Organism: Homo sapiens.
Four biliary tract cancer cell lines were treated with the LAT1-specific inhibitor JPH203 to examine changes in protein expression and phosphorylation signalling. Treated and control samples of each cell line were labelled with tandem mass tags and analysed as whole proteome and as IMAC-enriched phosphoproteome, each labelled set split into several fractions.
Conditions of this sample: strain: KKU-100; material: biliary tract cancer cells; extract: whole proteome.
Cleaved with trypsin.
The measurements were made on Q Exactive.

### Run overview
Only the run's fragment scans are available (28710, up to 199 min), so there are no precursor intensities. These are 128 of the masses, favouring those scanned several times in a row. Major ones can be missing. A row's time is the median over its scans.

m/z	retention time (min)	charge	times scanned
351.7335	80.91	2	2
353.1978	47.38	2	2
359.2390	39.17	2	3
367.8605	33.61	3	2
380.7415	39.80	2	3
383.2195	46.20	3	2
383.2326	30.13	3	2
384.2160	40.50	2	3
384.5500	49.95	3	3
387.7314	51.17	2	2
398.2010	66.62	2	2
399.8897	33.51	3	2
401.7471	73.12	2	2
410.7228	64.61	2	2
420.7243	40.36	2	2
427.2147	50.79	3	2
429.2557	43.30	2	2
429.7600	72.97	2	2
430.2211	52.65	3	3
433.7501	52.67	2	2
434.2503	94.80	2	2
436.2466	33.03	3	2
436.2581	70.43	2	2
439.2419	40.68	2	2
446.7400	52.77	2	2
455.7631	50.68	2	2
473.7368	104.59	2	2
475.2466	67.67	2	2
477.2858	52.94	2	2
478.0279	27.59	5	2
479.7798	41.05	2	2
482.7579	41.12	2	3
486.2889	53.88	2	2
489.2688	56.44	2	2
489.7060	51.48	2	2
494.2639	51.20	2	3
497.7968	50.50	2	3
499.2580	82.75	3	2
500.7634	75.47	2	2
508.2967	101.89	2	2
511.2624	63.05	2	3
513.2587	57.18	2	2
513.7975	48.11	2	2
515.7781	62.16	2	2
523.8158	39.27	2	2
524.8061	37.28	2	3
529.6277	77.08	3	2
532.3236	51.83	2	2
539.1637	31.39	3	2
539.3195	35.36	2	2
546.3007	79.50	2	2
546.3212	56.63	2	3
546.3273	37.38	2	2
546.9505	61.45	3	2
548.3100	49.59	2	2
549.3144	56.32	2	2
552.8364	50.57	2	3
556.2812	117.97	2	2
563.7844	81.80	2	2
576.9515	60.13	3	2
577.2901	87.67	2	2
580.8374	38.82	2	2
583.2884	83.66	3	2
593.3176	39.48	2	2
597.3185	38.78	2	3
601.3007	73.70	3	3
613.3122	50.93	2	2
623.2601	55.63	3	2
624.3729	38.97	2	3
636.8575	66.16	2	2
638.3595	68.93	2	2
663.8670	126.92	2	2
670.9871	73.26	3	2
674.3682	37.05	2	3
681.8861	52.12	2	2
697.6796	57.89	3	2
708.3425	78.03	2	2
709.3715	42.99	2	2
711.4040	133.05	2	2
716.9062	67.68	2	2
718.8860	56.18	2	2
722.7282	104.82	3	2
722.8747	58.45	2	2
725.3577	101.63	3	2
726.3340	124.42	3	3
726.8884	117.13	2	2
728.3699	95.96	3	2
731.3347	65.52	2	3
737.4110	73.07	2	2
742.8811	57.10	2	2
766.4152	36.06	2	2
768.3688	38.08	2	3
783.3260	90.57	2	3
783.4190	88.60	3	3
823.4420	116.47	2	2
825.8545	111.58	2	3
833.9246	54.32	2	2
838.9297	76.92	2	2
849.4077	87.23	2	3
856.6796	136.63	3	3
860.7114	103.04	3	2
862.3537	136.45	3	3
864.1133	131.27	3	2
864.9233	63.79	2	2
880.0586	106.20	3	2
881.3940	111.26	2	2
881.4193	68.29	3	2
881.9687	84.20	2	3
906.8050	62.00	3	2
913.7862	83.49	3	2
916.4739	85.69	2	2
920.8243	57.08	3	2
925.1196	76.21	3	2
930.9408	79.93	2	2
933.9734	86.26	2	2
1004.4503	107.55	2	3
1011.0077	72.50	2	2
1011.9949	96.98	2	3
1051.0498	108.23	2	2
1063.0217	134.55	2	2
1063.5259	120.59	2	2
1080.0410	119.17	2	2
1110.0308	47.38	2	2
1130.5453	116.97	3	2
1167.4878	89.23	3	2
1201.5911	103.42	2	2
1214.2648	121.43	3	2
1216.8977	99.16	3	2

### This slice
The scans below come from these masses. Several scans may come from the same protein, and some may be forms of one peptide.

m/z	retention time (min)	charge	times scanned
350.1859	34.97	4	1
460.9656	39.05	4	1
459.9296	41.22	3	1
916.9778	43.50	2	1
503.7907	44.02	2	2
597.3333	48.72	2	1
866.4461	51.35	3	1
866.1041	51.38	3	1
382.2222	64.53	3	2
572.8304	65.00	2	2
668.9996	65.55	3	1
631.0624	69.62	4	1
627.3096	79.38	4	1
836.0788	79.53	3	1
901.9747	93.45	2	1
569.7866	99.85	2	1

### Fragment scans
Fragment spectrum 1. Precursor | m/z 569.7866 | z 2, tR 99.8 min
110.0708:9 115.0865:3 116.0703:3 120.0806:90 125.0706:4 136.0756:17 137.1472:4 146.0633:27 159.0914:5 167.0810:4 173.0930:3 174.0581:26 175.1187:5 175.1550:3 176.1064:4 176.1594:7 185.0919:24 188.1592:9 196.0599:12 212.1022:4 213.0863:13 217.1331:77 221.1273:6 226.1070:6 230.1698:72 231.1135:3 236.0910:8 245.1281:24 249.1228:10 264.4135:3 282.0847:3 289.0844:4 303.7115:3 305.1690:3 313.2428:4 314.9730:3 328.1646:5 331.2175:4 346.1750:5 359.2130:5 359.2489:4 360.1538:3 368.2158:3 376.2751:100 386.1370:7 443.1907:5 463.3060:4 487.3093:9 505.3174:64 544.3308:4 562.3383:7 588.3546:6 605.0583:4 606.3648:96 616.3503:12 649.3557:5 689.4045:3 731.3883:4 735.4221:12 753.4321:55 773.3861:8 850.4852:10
Top candidate: (ac)-MDPFTEK(tmt)
Certainty: 99%
Protein: Anillin (ANLN, Q9NQW6)
Fragment assignments: 376.2751 [y1]; 606.3648 [y3]; 120.0806 [imm(F)]; 217.1331 [internal PF-CO]; 230.1698 [cleaved tag]; 505.3174 [y2]; 753.4321 [y4]; 146.0633 [a1]; 174.0581 [b1]; 245.1281 [internal PF]; 185.0919 [internal DP-CO]; 213.0863 [internal DP]; 735.4221 [y4-H2O]; 850.4852 [y5]; 249.1228 [internal FT]; 487.3093 [y2-H2O]; 386.1370 [b3]; 221.1273 [internal FT-CO]; 588.3546 [y3-H2O]; 346.1750 [internal PFT]; 328.1646 [internal PFT-H2O]; 359.2489 [y1-NH3]; 289.0844 [b2]; 360.1538 [internal DPF]; 231.1135 [internal FT-H2O]; 368.2158 [y4-H2O²⁺]

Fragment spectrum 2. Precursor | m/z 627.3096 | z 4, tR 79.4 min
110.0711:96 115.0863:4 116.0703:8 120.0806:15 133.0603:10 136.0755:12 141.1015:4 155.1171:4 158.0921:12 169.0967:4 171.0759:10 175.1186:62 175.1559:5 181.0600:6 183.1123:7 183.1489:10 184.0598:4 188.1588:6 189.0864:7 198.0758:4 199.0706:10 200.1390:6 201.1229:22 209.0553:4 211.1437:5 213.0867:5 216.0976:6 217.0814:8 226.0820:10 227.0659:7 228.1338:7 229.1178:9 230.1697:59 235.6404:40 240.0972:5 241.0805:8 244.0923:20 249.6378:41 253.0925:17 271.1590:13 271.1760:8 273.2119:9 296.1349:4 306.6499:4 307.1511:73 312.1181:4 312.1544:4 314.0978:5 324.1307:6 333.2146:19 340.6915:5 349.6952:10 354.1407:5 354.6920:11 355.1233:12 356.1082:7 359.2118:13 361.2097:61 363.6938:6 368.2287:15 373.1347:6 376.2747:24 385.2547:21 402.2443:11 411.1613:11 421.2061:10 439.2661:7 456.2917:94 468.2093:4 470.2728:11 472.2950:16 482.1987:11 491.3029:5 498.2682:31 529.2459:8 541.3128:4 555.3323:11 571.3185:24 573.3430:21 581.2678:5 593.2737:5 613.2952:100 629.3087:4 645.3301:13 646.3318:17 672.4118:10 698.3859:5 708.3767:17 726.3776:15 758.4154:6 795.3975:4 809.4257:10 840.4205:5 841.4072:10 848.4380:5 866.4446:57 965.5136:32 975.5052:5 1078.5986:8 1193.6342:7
Top candidate: (tmt)-MHDLN(deam)TDQENLVGTHDAPIR
Certainty: 95%
Protein: Mitotic checkpoint protein BUB3 (BUB3, O43684)
Fragment assignments: 613.2952 [b3]; 110.0711 [imm(H)]; 456.2917 [y4]; 307.1511 [b3²⁺]; 175.1186 [y1]; 361.2097 [b1]; 230.1697 [cleaved tag]; 866.4446 [y8]; 249.6378 [b2²⁺]; 965.5136 [y9]; 498.2682 [b2]; 571.3185 [y5]; 201.1229 [internal DL-CO]; 385.2547 [y3]; 244.0923 [internal DQ]; 333.2146 [a1]; 253.0925 [internal HD]; 708.3767 [y6]; 726.3776 [b4]; 368.2287 [y3-NH3]; 158.0921 [y1-NH3]; 355.1233 [internal DQE-H2O]; 470.2728 [a2]; 354.6920 [y6²⁺]; 411.1613 [internal GTHD]; 421.2061 [b5²⁺]; 809.4257 [y7]; 199.0706 [internal N(deam)T-H2O]; 841.4072 [b5]; 183.1489 [internal PI-CO]; 229.1178 [internal DL]; 217.0814 [internal N(deam)T]; 1078.5986 [y10]; 271.1760 [y2-NH3]; 529.2459 [b7²⁺]; 439.2661 [y4-NH3]; 189.0864 [internal N(deam)T-CO]; 228.1338 [internal NL]; 200.1390 [internal NL-CO]; 373.1347 [internal DQE]; 216.0976 [internal DQ-CO]; 324.1307 [internal HDA]; 363.6938 [b4²⁺]; 848.4380 [y8-H2O]; 593.2737 [b8²⁺]; 211.1437 [internal PI]; 354.1407 [internal THD]; 698.3859 [a4]; 296.1349 [internal GTH]; 141.1015 [internal AP-CO]; 169.0967 [internal AP]

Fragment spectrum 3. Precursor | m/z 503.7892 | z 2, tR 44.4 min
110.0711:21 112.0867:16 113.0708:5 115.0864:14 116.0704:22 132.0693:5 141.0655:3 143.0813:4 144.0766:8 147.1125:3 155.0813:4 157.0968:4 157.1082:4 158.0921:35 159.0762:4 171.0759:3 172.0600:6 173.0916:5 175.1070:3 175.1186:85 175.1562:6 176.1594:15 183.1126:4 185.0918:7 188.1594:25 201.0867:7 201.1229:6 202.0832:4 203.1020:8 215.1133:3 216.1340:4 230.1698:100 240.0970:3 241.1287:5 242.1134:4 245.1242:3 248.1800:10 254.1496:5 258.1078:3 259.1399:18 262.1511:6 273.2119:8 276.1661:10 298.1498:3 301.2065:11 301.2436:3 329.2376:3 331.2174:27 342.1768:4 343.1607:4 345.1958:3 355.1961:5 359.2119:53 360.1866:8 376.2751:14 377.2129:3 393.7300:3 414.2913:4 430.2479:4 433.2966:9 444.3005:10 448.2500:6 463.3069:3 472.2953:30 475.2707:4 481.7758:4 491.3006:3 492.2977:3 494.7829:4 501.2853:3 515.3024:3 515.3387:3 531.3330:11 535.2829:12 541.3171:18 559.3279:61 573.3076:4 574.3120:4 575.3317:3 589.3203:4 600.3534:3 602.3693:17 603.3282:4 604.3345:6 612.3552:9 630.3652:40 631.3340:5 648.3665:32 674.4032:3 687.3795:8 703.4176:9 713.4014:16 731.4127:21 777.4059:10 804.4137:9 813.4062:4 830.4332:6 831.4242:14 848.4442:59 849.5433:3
Top candidate: (tmt)-ELSATTR
Certainty: 99%
Protein: Solute carrier family 35 member F6 (SLC35F6, Q8N357)
Fragment assignments: 230.1698 [cleaved tag]; 175.1186 [y1]; 559.3279 [b3]; 359.2119 [b1]; 630.3652 [b4]; 158.0921 [y1-NH3]; 648.3665 [y6]; 472.2953 [b2]; 331.2174 [a1]; 731.4127 [b5]; 541.3171 [b3-H2O]; 259.1399 [y2-NH3]; 602.3693 [a4]; 112.0867 [imm(R-NH3)]; 713.4014 [b5-H2O]; 535.2829 [y5]; 531.3330 [a3]; 276.1661 [y2]; 444.3005 [a2]; 612.3552 [b4-H2O]; 703.4176 [a5]; 360.1866 [y3-NH3]; 203.1020 [internal TT]; 185.0918 [internal TT-H2O]; 201.1229 [internal LS]; 448.2500 [y4]; 173.0916 [internal AT]; 631.3340 [y6-NH3]; 155.0813 [internal AT-H2O]; 159.0762 [internal SA]; 157.1082 [y1-H2O]; 183.1126 [internal LS-H2O]; 494.7829 [precursor-H2O²⁺]; 377.2129 [y3]; 175.1070 [internal TT-CO]; 141.0655 [internal SA-H2O]

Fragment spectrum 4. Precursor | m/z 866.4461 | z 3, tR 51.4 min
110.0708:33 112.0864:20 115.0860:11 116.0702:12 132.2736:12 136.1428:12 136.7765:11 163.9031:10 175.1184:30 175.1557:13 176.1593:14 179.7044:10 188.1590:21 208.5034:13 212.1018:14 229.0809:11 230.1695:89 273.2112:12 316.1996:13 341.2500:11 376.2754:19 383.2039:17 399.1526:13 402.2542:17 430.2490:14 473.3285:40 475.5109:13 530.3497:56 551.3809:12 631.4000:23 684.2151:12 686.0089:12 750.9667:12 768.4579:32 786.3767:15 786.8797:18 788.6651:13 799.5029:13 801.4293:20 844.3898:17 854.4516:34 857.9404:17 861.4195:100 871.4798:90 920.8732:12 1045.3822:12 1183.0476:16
Top candidate: (tmt)-AEGTVNEGRPESDAADHTGPK(tmt) with an M+1 precursor
Certainty: 90%
Protein: Mitochondrial assembly of ribosomal large subunit protein 1 (MALSU1, Q96EH3)
Fragment assignments: 230.1695 [cleaved tag]; 530.3497 [y3]; 473.3285 [y2]; 110.0708 [imm(H)]; 768.4579 [y5]; 631.4000 [y4]; 112.0864 [imm(R-NH3)]; 801.4293 [b6]; 376.2754 [y1]; 786.8797 [b13²⁺ M+1]; 402.2542 [a2]; 383.2039 [internal RPE]; 786.3767 [b13²⁺]; 430.2490 [b2]; 316.1996 [y4²⁺]; 273.2112 [a1]

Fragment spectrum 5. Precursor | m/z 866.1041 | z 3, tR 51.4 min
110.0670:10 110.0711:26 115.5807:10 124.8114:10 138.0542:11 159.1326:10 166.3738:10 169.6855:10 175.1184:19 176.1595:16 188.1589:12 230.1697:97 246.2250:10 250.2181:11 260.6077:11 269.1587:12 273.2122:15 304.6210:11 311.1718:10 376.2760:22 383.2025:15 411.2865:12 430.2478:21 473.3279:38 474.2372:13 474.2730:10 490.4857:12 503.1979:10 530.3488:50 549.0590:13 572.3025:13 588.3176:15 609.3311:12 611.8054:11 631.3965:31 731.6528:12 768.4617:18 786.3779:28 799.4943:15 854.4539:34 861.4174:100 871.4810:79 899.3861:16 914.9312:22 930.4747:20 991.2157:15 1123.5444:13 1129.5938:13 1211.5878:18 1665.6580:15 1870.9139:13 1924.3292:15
Top candidate: (tmt)-AEGTVNEGRPESDAADHTGPK(tmt)
Certainty: 99%
Protein: Mitochondrial assembly of ribosomal large subunit protein 1 (MALSU1, Q96EH3)
Fragment assignments: 230.1697 [cleaved tag]; 530.3488 [y3]; 473.3279 [y2]; 631.3965 [y4]; 786.3779 [b13²⁺]; 110.0711 [imm(H)]; 914.9312 [b16²⁺]; 376.2760 [y1]; 430.2478 [b2]; 930.4747 [b7]; 768.4617 [y5]; 588.3176 [b4]; 383.2025 [internal RPE]; 273.2122 [a1]; 1123.5444 [y9-NH3]; 572.3025 [b9²⁺]

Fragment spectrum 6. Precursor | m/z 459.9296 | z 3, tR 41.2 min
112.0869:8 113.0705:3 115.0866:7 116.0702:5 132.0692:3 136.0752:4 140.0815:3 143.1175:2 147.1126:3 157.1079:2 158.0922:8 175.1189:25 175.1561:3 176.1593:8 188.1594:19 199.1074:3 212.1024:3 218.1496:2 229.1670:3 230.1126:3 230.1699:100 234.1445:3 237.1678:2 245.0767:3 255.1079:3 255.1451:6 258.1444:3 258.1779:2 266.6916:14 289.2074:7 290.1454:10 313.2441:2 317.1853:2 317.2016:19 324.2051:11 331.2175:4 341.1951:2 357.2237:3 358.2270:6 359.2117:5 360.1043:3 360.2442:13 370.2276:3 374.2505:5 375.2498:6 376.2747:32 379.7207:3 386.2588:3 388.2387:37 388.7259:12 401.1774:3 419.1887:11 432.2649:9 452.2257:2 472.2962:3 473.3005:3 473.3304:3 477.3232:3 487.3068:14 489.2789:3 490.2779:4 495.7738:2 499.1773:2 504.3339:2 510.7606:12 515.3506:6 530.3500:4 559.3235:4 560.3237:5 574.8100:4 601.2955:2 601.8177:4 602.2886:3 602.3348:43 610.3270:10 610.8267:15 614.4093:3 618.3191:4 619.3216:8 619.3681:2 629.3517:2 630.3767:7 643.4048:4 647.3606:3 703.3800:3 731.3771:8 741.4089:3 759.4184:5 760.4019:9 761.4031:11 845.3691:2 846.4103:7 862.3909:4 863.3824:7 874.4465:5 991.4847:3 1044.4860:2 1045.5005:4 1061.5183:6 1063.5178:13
Top candidate: (tmt)-SAVDEDRK(tmt)
Certainty: 99%
Protein: Cullin-2 (CUL2, Q13617)
Fragment assignments: 230.1699 [cleaved tag]; 602.3348 [b4]; 388.2387 [b2]; 376.2747 [y1]; 317.2016 [b1]; 266.6916 [y2²⁺]; 487.3068 [b3]; 360.2442 [a2]; 388.7259 [y4²⁺]; 324.2051 [y3²⁺]; 112.0869 [imm(R-NH3)]; 731.3771 [b5]; 630.3767 [y3-NH3]; 289.2074 [a1]; 846.4103 [b6]; 515.3506 [y2-NH3]; 759.4184 [y4-NH3]; 874.4465 [y5-NH3]; 703.3800 [a5]; 401.1774 [internal EDR]; 379.7207 [y4-H2O²⁺]; 360.1043 [internal DED]; 370.2276 [b2-H2O]; 495.7738 [y6²⁺]; 258.1779 [y2-NH3²⁺]

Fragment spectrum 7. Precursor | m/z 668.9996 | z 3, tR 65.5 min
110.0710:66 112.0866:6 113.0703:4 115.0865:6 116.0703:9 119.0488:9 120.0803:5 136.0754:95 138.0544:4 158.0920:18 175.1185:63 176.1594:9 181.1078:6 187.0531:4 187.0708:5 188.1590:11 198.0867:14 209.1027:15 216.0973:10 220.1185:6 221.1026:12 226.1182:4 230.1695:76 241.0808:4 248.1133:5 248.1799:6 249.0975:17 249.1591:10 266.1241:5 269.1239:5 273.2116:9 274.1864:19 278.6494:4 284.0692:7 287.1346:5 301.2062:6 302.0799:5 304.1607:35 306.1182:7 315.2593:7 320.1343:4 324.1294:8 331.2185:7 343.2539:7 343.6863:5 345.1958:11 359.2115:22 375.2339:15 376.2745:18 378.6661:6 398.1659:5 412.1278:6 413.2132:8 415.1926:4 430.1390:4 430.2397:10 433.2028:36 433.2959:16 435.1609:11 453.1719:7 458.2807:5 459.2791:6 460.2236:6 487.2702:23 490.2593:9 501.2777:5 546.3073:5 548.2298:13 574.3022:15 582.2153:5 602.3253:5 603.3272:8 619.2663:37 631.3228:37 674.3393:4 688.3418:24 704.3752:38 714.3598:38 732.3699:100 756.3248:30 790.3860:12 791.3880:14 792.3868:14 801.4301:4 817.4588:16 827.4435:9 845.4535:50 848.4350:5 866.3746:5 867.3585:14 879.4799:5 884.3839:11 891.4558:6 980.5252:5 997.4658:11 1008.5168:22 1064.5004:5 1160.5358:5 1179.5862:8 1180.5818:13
Top candidate: (tmt)-EQSGTIYLQHADEER
Certainty: 99%
Protein: Nuclear pore glycoprotein p62 (NUP62, P37198)
Fragment assignments: 732.3699 [b5]; 136.0754 [imm(Y)]; 230.1695 [cleaved tag]; 110.0710 [imm(H)]; 175.1185 [y1]; 845.4535 [b6]; 704.3752 [a5]; 714.3598 [b5-H2O]; 619.2663 [y5]; 631.3228 [b4]; 433.2028 [y3]; 304.1607 [y2]; 756.3248 [y6]; 487.2702 [b2]; 359.2115 [b1]; 1008.5168 [b7]; 158.0920 [y1-NH3]; 817.4588 [a6]; 574.3022 [b3]; 209.1027 [internal HA]; 198.0867 [internal QS-H2O]; 867.3585 [y7-NH3]; 548.2298 [y4]; 884.3839 [y7]; 997.4658 [y8]; 216.0973 [internal QS]; 827.4435 [b6-H2O]; 324.1294 [internal HAD]; 603.3272 [a4]; 331.2185 [a1]; 453.1719 [internal HADE]; 459.2791 [a2]; 112.0866 [imm(R-NH3)]; 181.1078 [internal HA-CO]; 378.6661 [y6²⁺]; 980.5252 [a7]; 866.3746 [y7-H2O]; 1160.5358 [y9]; 187.0708 [internal AD]; 546.3073 [a3]; 287.1346 [y2-NH3]; 266.1241 [internal QH]; 415.1926 [y3-H2O]

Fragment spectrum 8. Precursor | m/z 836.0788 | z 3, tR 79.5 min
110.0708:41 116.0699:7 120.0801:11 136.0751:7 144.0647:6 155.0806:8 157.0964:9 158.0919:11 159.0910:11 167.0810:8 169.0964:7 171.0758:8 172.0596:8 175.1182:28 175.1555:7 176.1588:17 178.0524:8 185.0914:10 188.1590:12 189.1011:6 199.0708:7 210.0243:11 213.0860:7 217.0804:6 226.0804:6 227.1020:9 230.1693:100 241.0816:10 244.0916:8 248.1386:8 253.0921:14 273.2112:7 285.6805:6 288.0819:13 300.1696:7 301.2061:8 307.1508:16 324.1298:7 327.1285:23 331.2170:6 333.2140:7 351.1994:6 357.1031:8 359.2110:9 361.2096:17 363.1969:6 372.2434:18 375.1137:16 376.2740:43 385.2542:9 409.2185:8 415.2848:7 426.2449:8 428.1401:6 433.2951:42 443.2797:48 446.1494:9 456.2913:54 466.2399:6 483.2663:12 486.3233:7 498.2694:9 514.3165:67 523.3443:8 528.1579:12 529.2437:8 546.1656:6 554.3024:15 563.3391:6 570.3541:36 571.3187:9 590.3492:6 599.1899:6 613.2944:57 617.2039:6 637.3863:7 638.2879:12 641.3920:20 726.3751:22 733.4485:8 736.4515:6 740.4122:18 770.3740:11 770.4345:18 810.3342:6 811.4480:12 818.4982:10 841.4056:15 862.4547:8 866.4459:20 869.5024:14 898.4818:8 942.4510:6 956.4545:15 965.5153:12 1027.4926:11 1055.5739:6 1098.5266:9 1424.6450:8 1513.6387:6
Same neutral mass as scan 2, at another charge and at about the same time. Shared peaks include that scan's b5, b7²⁺, y1, y3, y4, y5, y8 and y9.
Top candidate: (tmt)-MHDLN(deam)TDQENLVGTHDAPIR
Certainty: 99%
Protein: Mitotic checkpoint protein BUB3 (BUB3, O43684)
Fragment assignments: 230.1693 [cleaved tag]; 613.2944 [b3]; 456.2913 [y4]; 110.0708 [imm(H)]; 175.1182 [y1]; 726.3751 [b4]; 866.4459 [y8]; 361.2096 [b1]; 307.1508 [b3²⁺]; 841.4056 [b5]; 965.5153 [y9]; 158.0919 [y1-NH3]; 498.2694 [b2]; 571.3187 [y5]; 385.2542 [y3]; 529.2437 [b7²⁺]; 333.2140 [a1]; 324.1298 [internal HDA]; 942.4510 [b6]

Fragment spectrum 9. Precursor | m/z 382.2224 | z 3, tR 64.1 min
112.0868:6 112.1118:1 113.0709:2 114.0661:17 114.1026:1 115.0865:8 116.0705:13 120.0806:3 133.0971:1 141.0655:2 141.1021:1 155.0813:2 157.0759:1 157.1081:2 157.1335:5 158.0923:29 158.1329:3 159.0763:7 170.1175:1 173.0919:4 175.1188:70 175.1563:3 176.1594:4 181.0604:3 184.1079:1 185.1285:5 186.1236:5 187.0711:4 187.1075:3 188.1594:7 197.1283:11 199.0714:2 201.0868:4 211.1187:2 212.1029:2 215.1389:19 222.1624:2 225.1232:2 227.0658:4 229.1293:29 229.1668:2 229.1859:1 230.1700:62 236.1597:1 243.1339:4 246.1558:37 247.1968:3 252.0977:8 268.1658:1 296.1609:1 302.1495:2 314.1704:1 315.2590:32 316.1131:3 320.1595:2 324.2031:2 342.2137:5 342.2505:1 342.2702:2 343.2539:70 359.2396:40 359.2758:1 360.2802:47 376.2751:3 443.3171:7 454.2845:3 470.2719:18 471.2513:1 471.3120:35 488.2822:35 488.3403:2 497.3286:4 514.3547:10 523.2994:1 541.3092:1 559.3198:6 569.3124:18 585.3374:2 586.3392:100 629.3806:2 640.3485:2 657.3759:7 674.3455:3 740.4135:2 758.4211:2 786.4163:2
Top candidate: (tmt)-LQDAEIAR
Certainty: 99%
Protein: Protein S100-A6 (S100A6, P06703)
Fragment assignments: 586.3392 [b3]; 175.1188 [y1]; 343.2539 [b1]; 230.1700 [cleaved tag]; 359.2396 [y3]; 246.1558 [y2]; 471.3120 [b2]; 488.2822 [y4]; 315.2590 [a1]; 158.0923 [y1-NH3]; 229.1293 [y2-NH3]; 215.1389 [internal EI-CO]; 470.2719 [y4-H2O]; 569.3124 [b3-NH3]; 657.3759 [b4]; 159.0763 [internal DA-CO]; 443.3171 [a2]; 559.3198 [y5]; 112.0868 [imm(R-NH3)]; 157.1335 [internal IA-CO]; 185.1285 [internal IA]; 342.2137 [y3-NH3]; 243.1339 [internal EI]; 173.0919 [internal AE-CO]; 187.0711 [internal DA]; 201.0868 [internal AE]; 454.2845 [b2-NH3]; 674.3455 [y6]; 316.1131 [internal DAE]; 157.1081 [y1-H2O]; 786.4163 [b5]; 225.1232 [internal EI-H2O]; 629.3806 [a4]; 758.4211 [a5]; 640.3485 [b4-NH3]; 471.2513 [y4-NH3]; 541.3092 [y5-H2O]; 296.1609 [internal AEI-H2O]; 314.1704 [internal AEI]

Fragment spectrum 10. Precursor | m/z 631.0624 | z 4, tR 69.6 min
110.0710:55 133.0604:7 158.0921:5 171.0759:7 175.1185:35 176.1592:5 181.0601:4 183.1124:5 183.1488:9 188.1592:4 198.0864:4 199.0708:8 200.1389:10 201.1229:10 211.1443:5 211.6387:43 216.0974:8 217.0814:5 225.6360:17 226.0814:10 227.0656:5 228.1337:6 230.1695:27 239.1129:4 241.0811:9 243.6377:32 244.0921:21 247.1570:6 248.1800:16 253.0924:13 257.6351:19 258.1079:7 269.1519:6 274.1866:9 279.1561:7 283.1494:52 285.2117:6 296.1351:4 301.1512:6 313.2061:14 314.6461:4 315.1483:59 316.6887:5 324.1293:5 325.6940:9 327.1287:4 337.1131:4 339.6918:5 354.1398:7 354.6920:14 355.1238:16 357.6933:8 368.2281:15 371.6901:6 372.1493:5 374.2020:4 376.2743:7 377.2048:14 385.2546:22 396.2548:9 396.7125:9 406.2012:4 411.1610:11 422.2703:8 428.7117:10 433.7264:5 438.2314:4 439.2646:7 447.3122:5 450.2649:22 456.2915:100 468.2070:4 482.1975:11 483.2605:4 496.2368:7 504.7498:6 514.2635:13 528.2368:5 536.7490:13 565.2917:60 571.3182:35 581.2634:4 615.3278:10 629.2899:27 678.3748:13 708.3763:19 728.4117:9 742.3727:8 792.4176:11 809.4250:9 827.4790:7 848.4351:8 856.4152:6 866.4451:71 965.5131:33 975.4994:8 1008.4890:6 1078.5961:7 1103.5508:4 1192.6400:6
Relative to scan 8, this peptide measures about 15.01 Da heavier. Recurring here: scan 8's y1, y3, y4, y5, y8 and y9. Shifted by that mass, divided by the ion's charge: scan 8's b5 to 856.4152, b7²⁺ to 536.7490.
Top candidate: (tmt)-M(ox)HDLNTDQENLVGTHDAPIR
Certainty: 99%
Protein: Mitotic checkpoint protein BUB3 (BUB3, O43684)
Fragment assignments: 456.2915 [y4]; 866.4451 [y8]; 565.2917 [b3-CH4SO]; 315.1483 [b3²⁺]; 110.0710 [imm(H)]; 571.3182 [y5]; 175.1185 [y1]; 965.5131 [y9]; 629.2899 [b3]; 230.1695 [cleaved tag]; 385.2546 [y3]; 450.2649 [b2-CH4SO]; 244.0921 [internal DQ]; 257.6351 [b2²⁺]; 708.3763 [y6]; 368.2281 [y3-NH3]; 377.2048 [b1]; 354.6920 [y6²⁺]; 536.7490 [b7²⁺]; 514.2635 [b2]; 253.0924 [internal HD]; 678.3748 [b4-CH4SO]; 411.1610 [internal GTHD]; 792.4176 [b5-CH4SO]; 428.7117 [b5²⁺]; 200.1389 [internal LN-CO]; 809.4250 [y7]; 183.1488 [internal PI-CO]; 216.0974 [internal NT]; 199.0708 [internal TD-H2O]; 848.4351 [y8-H2O]; 742.3727 [b4]; 354.1398 [internal THD]; 1078.5961 [y10]; 439.2646 [y4-NH3]; 258.1079 [internal QE]; 1192.6400 [y11]; 228.1337 [internal LN]; 1008.4890 [b7-CH4SO]; 371.6901 [b4²⁺]; 856.4152 [b5]; 433.7264 [y8²⁺]; 372.1493 [internal QEN]; 158.0921 [y1-NH3]; 217.0814 [internal TD]; 528.2368 [b7-NH3²⁺]; 324.1293 [internal HDA]; 211.1443 [internal PI]; 198.0864 [internal NT-H2O]; 483.2605 [y9²⁺]; 239.1129 [internal TH]; 296.1351 [internal GTH]

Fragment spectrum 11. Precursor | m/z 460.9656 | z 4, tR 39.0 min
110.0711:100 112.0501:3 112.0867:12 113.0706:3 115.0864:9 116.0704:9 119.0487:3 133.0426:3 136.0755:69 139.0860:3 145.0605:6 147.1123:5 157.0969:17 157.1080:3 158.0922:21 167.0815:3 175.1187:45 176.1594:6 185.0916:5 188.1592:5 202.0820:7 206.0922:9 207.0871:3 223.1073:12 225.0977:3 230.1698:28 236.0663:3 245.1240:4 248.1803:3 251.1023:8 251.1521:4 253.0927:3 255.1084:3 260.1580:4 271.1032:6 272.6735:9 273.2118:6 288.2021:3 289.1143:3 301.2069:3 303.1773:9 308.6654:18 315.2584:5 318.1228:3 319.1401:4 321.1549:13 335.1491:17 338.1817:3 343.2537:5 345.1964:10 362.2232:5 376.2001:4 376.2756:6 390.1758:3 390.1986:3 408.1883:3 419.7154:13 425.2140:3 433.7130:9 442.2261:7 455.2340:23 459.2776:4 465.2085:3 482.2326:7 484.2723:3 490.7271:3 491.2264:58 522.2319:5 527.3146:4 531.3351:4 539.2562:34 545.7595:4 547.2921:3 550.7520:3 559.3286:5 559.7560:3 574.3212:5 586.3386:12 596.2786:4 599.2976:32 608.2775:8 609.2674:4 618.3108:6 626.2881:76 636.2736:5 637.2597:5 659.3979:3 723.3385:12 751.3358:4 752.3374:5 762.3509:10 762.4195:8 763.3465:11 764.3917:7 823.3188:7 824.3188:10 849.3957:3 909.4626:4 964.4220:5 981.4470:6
Top candidate: (tmt)-DRDYSDHPSGGSYR
Certainty: 99%
Protein: RNA-binding motif protein, X chromosome (RBMX, P38159) (or a close relative)
Fragment assignments: 110.0711 [imm(H)]; 626.2881 [y6]; 136.0755 [imm(Y)]; 491.2264 [b6²⁺]; 175.1187 [y1]; 539.2562 [y5]; 599.2976 [b3-NH3]; 230.1698 [cleaved tag]; 158.0922 [y1-NH3]; 308.6654 [b3²⁺]; 157.0969 [internal PS-CO]; 321.1549 [y2-NH3]; 112.0867 [imm(R-NH3)]; 723.3385 [y7]; 223.1073 [internal YS-CO]; 345.1964 [b1]; 433.7130 [b5²⁺]; 251.1023 [internal YS]; 608.2775 [b8²⁺]; 202.0820 [internal SGG]; 482.2326 [y4]; 981.4470 [b6]; 145.0605 [internal SG]; 185.0916 [internal PS]; 752.3374 [b12²⁺]; 522.2319 [y5-NH3]; 964.4220 [b6-NH3]; 251.1521 [b2²⁺]; 609.2674 [y6-NH3]; 157.1080 [y1-H2O]; 225.0977 [internal DH-CO]; 425.2140 [y3]; 559.7560 [b7²⁺]; 338.1817 [y2]; 465.2085 [y4-NH3]; 289.1143 [internal SGGS]; 167.0815 [internal PS-H2O]; 484.2723 [b2-NH3]; 550.7520 [b7-H2O²⁺]; 408.1883 [y3-NH3]; 390.1986 [b4²⁺]; 849.3957 [b5-NH3]; 253.0927 [internal DH]

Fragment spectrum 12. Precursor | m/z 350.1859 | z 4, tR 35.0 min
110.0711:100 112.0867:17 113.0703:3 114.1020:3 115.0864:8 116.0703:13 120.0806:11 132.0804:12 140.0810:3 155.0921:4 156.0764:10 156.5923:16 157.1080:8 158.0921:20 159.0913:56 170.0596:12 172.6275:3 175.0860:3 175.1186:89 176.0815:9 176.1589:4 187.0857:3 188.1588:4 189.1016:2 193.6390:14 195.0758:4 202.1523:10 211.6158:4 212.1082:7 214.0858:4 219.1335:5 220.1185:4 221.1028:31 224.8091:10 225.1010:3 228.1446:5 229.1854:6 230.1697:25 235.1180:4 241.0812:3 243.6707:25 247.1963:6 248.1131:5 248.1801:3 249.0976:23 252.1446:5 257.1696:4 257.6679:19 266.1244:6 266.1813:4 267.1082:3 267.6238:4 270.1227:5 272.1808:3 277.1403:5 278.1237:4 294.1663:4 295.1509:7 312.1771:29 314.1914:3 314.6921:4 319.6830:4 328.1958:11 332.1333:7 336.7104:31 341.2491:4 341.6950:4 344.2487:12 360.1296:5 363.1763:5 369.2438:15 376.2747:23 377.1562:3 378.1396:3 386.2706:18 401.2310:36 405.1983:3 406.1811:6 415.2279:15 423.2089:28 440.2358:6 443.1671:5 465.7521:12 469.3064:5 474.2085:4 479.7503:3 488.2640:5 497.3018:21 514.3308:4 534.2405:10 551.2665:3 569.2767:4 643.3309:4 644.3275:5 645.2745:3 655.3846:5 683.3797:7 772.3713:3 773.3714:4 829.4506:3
Top candidate: (tmt)-RQWEEQHR
Certainty: 99%
Protein: E3 ubiquitin-protein ligase RNF31 (RNF31, Q96EP0)
Fragment assignments: 110.0711 [imm(H)]; 175.1186 [y1]; 159.0913 [imm(W)]; 312.1771 [y2]; 423.2089 [y3-NH3]; 230.1697 [cleaved tag]; 497.3018 [b2-NH3]; 158.0921 [y1-NH3]; 257.6679 [b2²⁺]; 386.2706 [b1]; 112.0867 [imm(R-NH3)]; 156.5923 [y2²⁺]; 415.2279 [b4²⁺]; 193.6390 [b1²⁺]; 157.1080 [y1-H2O]; 683.3797 [b3-NH3]; 212.1082 [y3-NH3²⁺]; 295.1509 [y2-NH3]; 266.1244 [internal QH]; 440.2358 [y3]; 514.3308 [b2]; 569.2767 [y4]; 294.1663 [y2-H2O]; 829.4506 [b4]; 551.2665 [y4-H2O]; 479.7503 [b5²⁺]

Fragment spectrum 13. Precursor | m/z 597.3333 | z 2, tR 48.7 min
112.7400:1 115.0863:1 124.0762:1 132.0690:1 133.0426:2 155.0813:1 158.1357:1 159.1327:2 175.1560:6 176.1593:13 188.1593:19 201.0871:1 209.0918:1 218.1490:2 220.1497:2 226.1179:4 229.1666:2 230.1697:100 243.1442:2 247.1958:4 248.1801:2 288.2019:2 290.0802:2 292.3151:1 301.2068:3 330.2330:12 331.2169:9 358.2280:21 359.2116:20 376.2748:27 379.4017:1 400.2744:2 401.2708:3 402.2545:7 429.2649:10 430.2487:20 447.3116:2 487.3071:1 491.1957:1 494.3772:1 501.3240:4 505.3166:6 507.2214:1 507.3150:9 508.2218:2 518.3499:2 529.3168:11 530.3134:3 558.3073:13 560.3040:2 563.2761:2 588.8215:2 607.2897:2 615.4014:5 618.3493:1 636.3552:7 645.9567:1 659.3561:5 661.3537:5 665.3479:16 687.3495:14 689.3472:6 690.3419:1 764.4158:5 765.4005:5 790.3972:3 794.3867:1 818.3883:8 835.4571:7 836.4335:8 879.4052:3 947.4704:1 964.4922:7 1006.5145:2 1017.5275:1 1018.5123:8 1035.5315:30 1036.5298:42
Top candidate: (tmt)-EAAN(deam)AMK(tmt)
Certainty: 70%
Runners-up: (tmt)-EAAEMGK(tmt) (10%)
Protein: Long-chain-fatty-acid--CoA ligase 4 (ACSL4, O60488), if the peptide is right
Fragment assignments (best match): 230.1697 [cleaved tag]; 376.2748 [y1]; 430.2487 [b2]; 359.2116 [b1]; 687.3495 [b5]; 507.3150 [y2]; 331.2169 [a1]; 818.3883 [b6]; 402.2545 [a2]; 835.4571 [y6]; 764.4158 [y5]; 659.3561 [a5]; 790.3972 [a6]; 588.8215 [precursor-NH3²⁺]

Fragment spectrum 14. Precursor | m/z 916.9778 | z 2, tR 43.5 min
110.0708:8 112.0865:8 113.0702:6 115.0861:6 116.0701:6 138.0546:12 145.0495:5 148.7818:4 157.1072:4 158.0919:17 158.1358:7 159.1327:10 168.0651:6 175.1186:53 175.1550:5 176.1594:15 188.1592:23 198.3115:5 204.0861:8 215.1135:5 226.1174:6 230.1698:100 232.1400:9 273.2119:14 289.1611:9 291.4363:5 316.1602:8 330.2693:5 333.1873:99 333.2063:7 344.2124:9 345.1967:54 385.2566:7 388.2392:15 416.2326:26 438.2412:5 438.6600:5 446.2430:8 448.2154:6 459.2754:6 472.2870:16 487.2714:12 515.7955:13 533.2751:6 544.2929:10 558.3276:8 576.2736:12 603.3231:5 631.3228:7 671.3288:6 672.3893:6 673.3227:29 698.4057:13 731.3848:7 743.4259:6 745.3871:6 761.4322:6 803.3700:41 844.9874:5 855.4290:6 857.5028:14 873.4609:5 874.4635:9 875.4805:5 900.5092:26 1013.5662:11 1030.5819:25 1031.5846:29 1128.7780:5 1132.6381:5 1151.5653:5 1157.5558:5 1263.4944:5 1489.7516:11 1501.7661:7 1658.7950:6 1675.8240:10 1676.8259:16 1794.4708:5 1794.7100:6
Top candidate: (tmt)-DAAGSGDK(tmt)PGADTGR
Certainty: 99%
Protein: Large ribosomal subunit protein mL53 (MRPL53, Q96EL3)
Fragment assignments: 230.1698 [cleaved tag]; 333.1873 [y3]; 345.1967 [b1]; 175.1186 [y1]; 803.3700 [b7]; 1031.5846 [y8 M+1]; 673.3227 [y7]; 416.2326 [b2]; 1030.5819 [y8]; 158.0919 [y1-NH3]; 388.2392 [a2]; 515.7955 [y8²⁺]; 487.2714 [b3]; 576.2736 [y6]; 1013.5662 [y8-NH3]; 544.2929 [b4]; 232.1400 [y2]; 316.1602 [y3-NH3]; 112.0865 [imm(R-NH3)]; 631.3228 [b5]; 226.1174 [internal PGA]; 448.2154 [y4]; 459.2754 [a3]; 215.1135 [y2-NH3]; 157.1072 [y1-H2O]

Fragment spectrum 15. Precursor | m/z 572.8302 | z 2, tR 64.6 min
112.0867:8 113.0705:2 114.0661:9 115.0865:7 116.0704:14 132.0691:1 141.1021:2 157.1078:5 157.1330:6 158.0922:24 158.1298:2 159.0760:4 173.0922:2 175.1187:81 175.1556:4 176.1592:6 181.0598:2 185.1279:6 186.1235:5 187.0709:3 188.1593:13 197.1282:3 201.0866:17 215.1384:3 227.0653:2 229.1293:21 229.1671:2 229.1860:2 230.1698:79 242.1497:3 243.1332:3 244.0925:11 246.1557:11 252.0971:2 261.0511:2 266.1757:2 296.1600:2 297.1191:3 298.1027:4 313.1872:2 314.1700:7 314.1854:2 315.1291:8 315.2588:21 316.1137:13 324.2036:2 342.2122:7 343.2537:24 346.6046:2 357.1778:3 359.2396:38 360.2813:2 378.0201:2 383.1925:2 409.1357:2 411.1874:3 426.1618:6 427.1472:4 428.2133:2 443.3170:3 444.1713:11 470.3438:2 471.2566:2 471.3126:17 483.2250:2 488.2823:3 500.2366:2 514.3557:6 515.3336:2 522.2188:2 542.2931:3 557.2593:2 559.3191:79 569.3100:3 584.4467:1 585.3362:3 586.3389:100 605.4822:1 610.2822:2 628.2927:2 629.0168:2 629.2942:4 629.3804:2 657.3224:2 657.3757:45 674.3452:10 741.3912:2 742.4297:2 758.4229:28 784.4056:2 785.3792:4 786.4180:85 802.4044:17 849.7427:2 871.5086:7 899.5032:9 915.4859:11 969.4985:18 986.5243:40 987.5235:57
Same neutral mass as scan 9, in a different charge state. Recurring here: scan 9's b4, b5, y1, y2, y3, y4, y5 and y6.
Top candidate: (tmt)-LQDAEIAR
Certainty: 99%
Protein: Protein S100-A6 (S100A6, P06703)
Fragment assignments: 586.3389 [b3]; 786.4180 [b5]; 175.1187 [y1]; 230.1698 [cleaved tag]; 559.3191 [y5]; 657.3757 [b4]; 359.2396 [y3]; 758.4229 [a5]; 343.2537 [b1]; 158.0922 [y1-NH3]; 229.1293 [y2-NH3]; 315.2588 [a1]; 471.3126 [b2]; 201.0866 [internal AE]; 802.4044 [y7]; 316.1137 [internal DAE]; 244.0925 [internal QD]; 246.1557 [y2]; 444.1713 [internal QDAE]; 674.3452 [y6]; 899.5032 [b6]; 112.0867 [imm(R-NH3)]; 315.1291 [internal QDA]; 314.1700 [internal AEI]; 871.5086 [a6]; 342.2122 [y3-NH3]; 157.1330 [internal IA-CO]; 185.1279 [internal IA]; 157.1078 [y1-H2O]; 298.1027 [internal DAE-H2O]; 785.3792 [y7-NH3]; 159.0760 [internal DA-CO]; 187.0709 [internal DA]; 488.2823 [y4]; 542.2931 [y5-NH3]; 569.3100 [b3-NH3]; 443.3170 [a2]; 215.1384 [internal EI-CO]; 243.1332 [internal EI]; 629.3804 [a4]; 471.2566 [y4-NH3]; 657.3224 [y6-NH3]; 173.0922 [internal AE-CO]; 296.1600 [internal AEI-H2O]

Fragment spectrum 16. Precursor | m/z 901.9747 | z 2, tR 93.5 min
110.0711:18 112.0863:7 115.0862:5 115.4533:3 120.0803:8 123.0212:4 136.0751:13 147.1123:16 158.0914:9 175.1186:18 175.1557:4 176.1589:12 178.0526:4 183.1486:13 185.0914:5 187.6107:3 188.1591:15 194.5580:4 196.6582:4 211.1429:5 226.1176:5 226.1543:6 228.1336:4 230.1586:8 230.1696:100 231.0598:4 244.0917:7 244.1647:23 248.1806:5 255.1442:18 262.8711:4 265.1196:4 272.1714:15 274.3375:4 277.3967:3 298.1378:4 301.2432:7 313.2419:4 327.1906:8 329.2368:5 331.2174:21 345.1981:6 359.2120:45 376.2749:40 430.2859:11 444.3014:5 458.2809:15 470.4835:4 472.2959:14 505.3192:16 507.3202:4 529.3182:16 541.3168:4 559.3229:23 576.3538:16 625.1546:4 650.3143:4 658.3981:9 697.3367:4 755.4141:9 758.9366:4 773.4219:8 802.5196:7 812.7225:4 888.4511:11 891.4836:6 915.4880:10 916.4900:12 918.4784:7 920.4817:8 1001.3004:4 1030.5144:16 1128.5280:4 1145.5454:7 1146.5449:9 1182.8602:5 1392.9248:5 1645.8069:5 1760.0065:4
Top candidate: (tmt)-EISVN(deam)DLNESSIPR
Certainty: 98%
Protein: Motile sperm domain-containing protein 2 (MOSPD2, Q8NHP6)
Fragment assignments: 230.1696 [cleaved tag]; 359.2120 [b1]; 559.3229 [b3]; 331.2174 [a1]; 255.1442 [y2-NH3]; 175.1186 [y1]; 1030.5144 [y9]; 272.1714 [y2]; 472.2959 [b2]; 916.4900 [y8 M+1]; 888.4511 [b6]; 915.4880 [y8]; 658.3981 [b4]; 1146.5449 [y10 M+1]; 755.4141 [b5-H2O]; 158.0914 [y1-NH3]; 773.4219 [b5]; 1145.5454 [y10]; 112.0863 [imm(R-NH3)]; 444.3014 [a2]; 541.3168 [b3-H2O]

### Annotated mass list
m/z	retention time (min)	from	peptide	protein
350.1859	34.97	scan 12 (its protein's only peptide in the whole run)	(tmt)-RQWEEQHR	RNF31 (rests on one peptide)
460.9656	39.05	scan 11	(tmt)-DRDYSDHPSGGSYR	RBMX (or a close relative)
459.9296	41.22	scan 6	(tmt)-SAVDEDRK(tmt)	CUL2
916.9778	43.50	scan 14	(tmt)-DAAGSGDK(tmt)PGADTGR	MRPL53
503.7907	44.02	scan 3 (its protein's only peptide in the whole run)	(tmt)-ELSATTR	SLC35F6 (rests on one peptide)
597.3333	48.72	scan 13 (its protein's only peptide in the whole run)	(tmt)-EAAN(deam)AMK(tmt) (uncertain)	ACSL4, if the peptide is right (rests on one peptide)
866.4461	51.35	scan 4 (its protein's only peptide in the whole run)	(tmt)-AEGTVNEGRPESDAADHTGPK(tmt) with an M+1 precursor	MALSU1 (rests on one peptide)
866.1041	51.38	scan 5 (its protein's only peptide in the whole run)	(tmt)-AEGTVNEGRPESDAADHTGPK(tmt)	MALSU1 (rests on one peptide)
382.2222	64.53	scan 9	(tmt)-LQDAEIAR	S100A6
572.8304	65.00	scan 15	(tmt)-LQDAEIAR	S100A6
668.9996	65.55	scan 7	(tmt)-EQSGTIYLQHADEER	NUP62
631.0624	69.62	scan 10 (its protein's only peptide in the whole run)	(tmt)-M(ox)HDLNTDQENLVGTHDAPIR	BUB3 (rests on one peptide)
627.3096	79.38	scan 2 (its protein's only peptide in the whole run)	(tmt)-MHDLN(deam)TDQENLVGTHDAPIR	BUB3 (rests on one peptide)
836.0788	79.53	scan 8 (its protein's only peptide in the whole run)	(tmt)-MHDLN(deam)TDQENLVGTHDAPIR	BUB3 (rests on one peptide)
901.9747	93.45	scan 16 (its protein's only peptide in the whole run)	(tmt)-EISVN(deam)DLNESSIPR	MOSPD2 (rests on one peptide)
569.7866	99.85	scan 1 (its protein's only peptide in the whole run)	(ac)-MDPFTEK(tmt)	ANLN (rests on one peptide)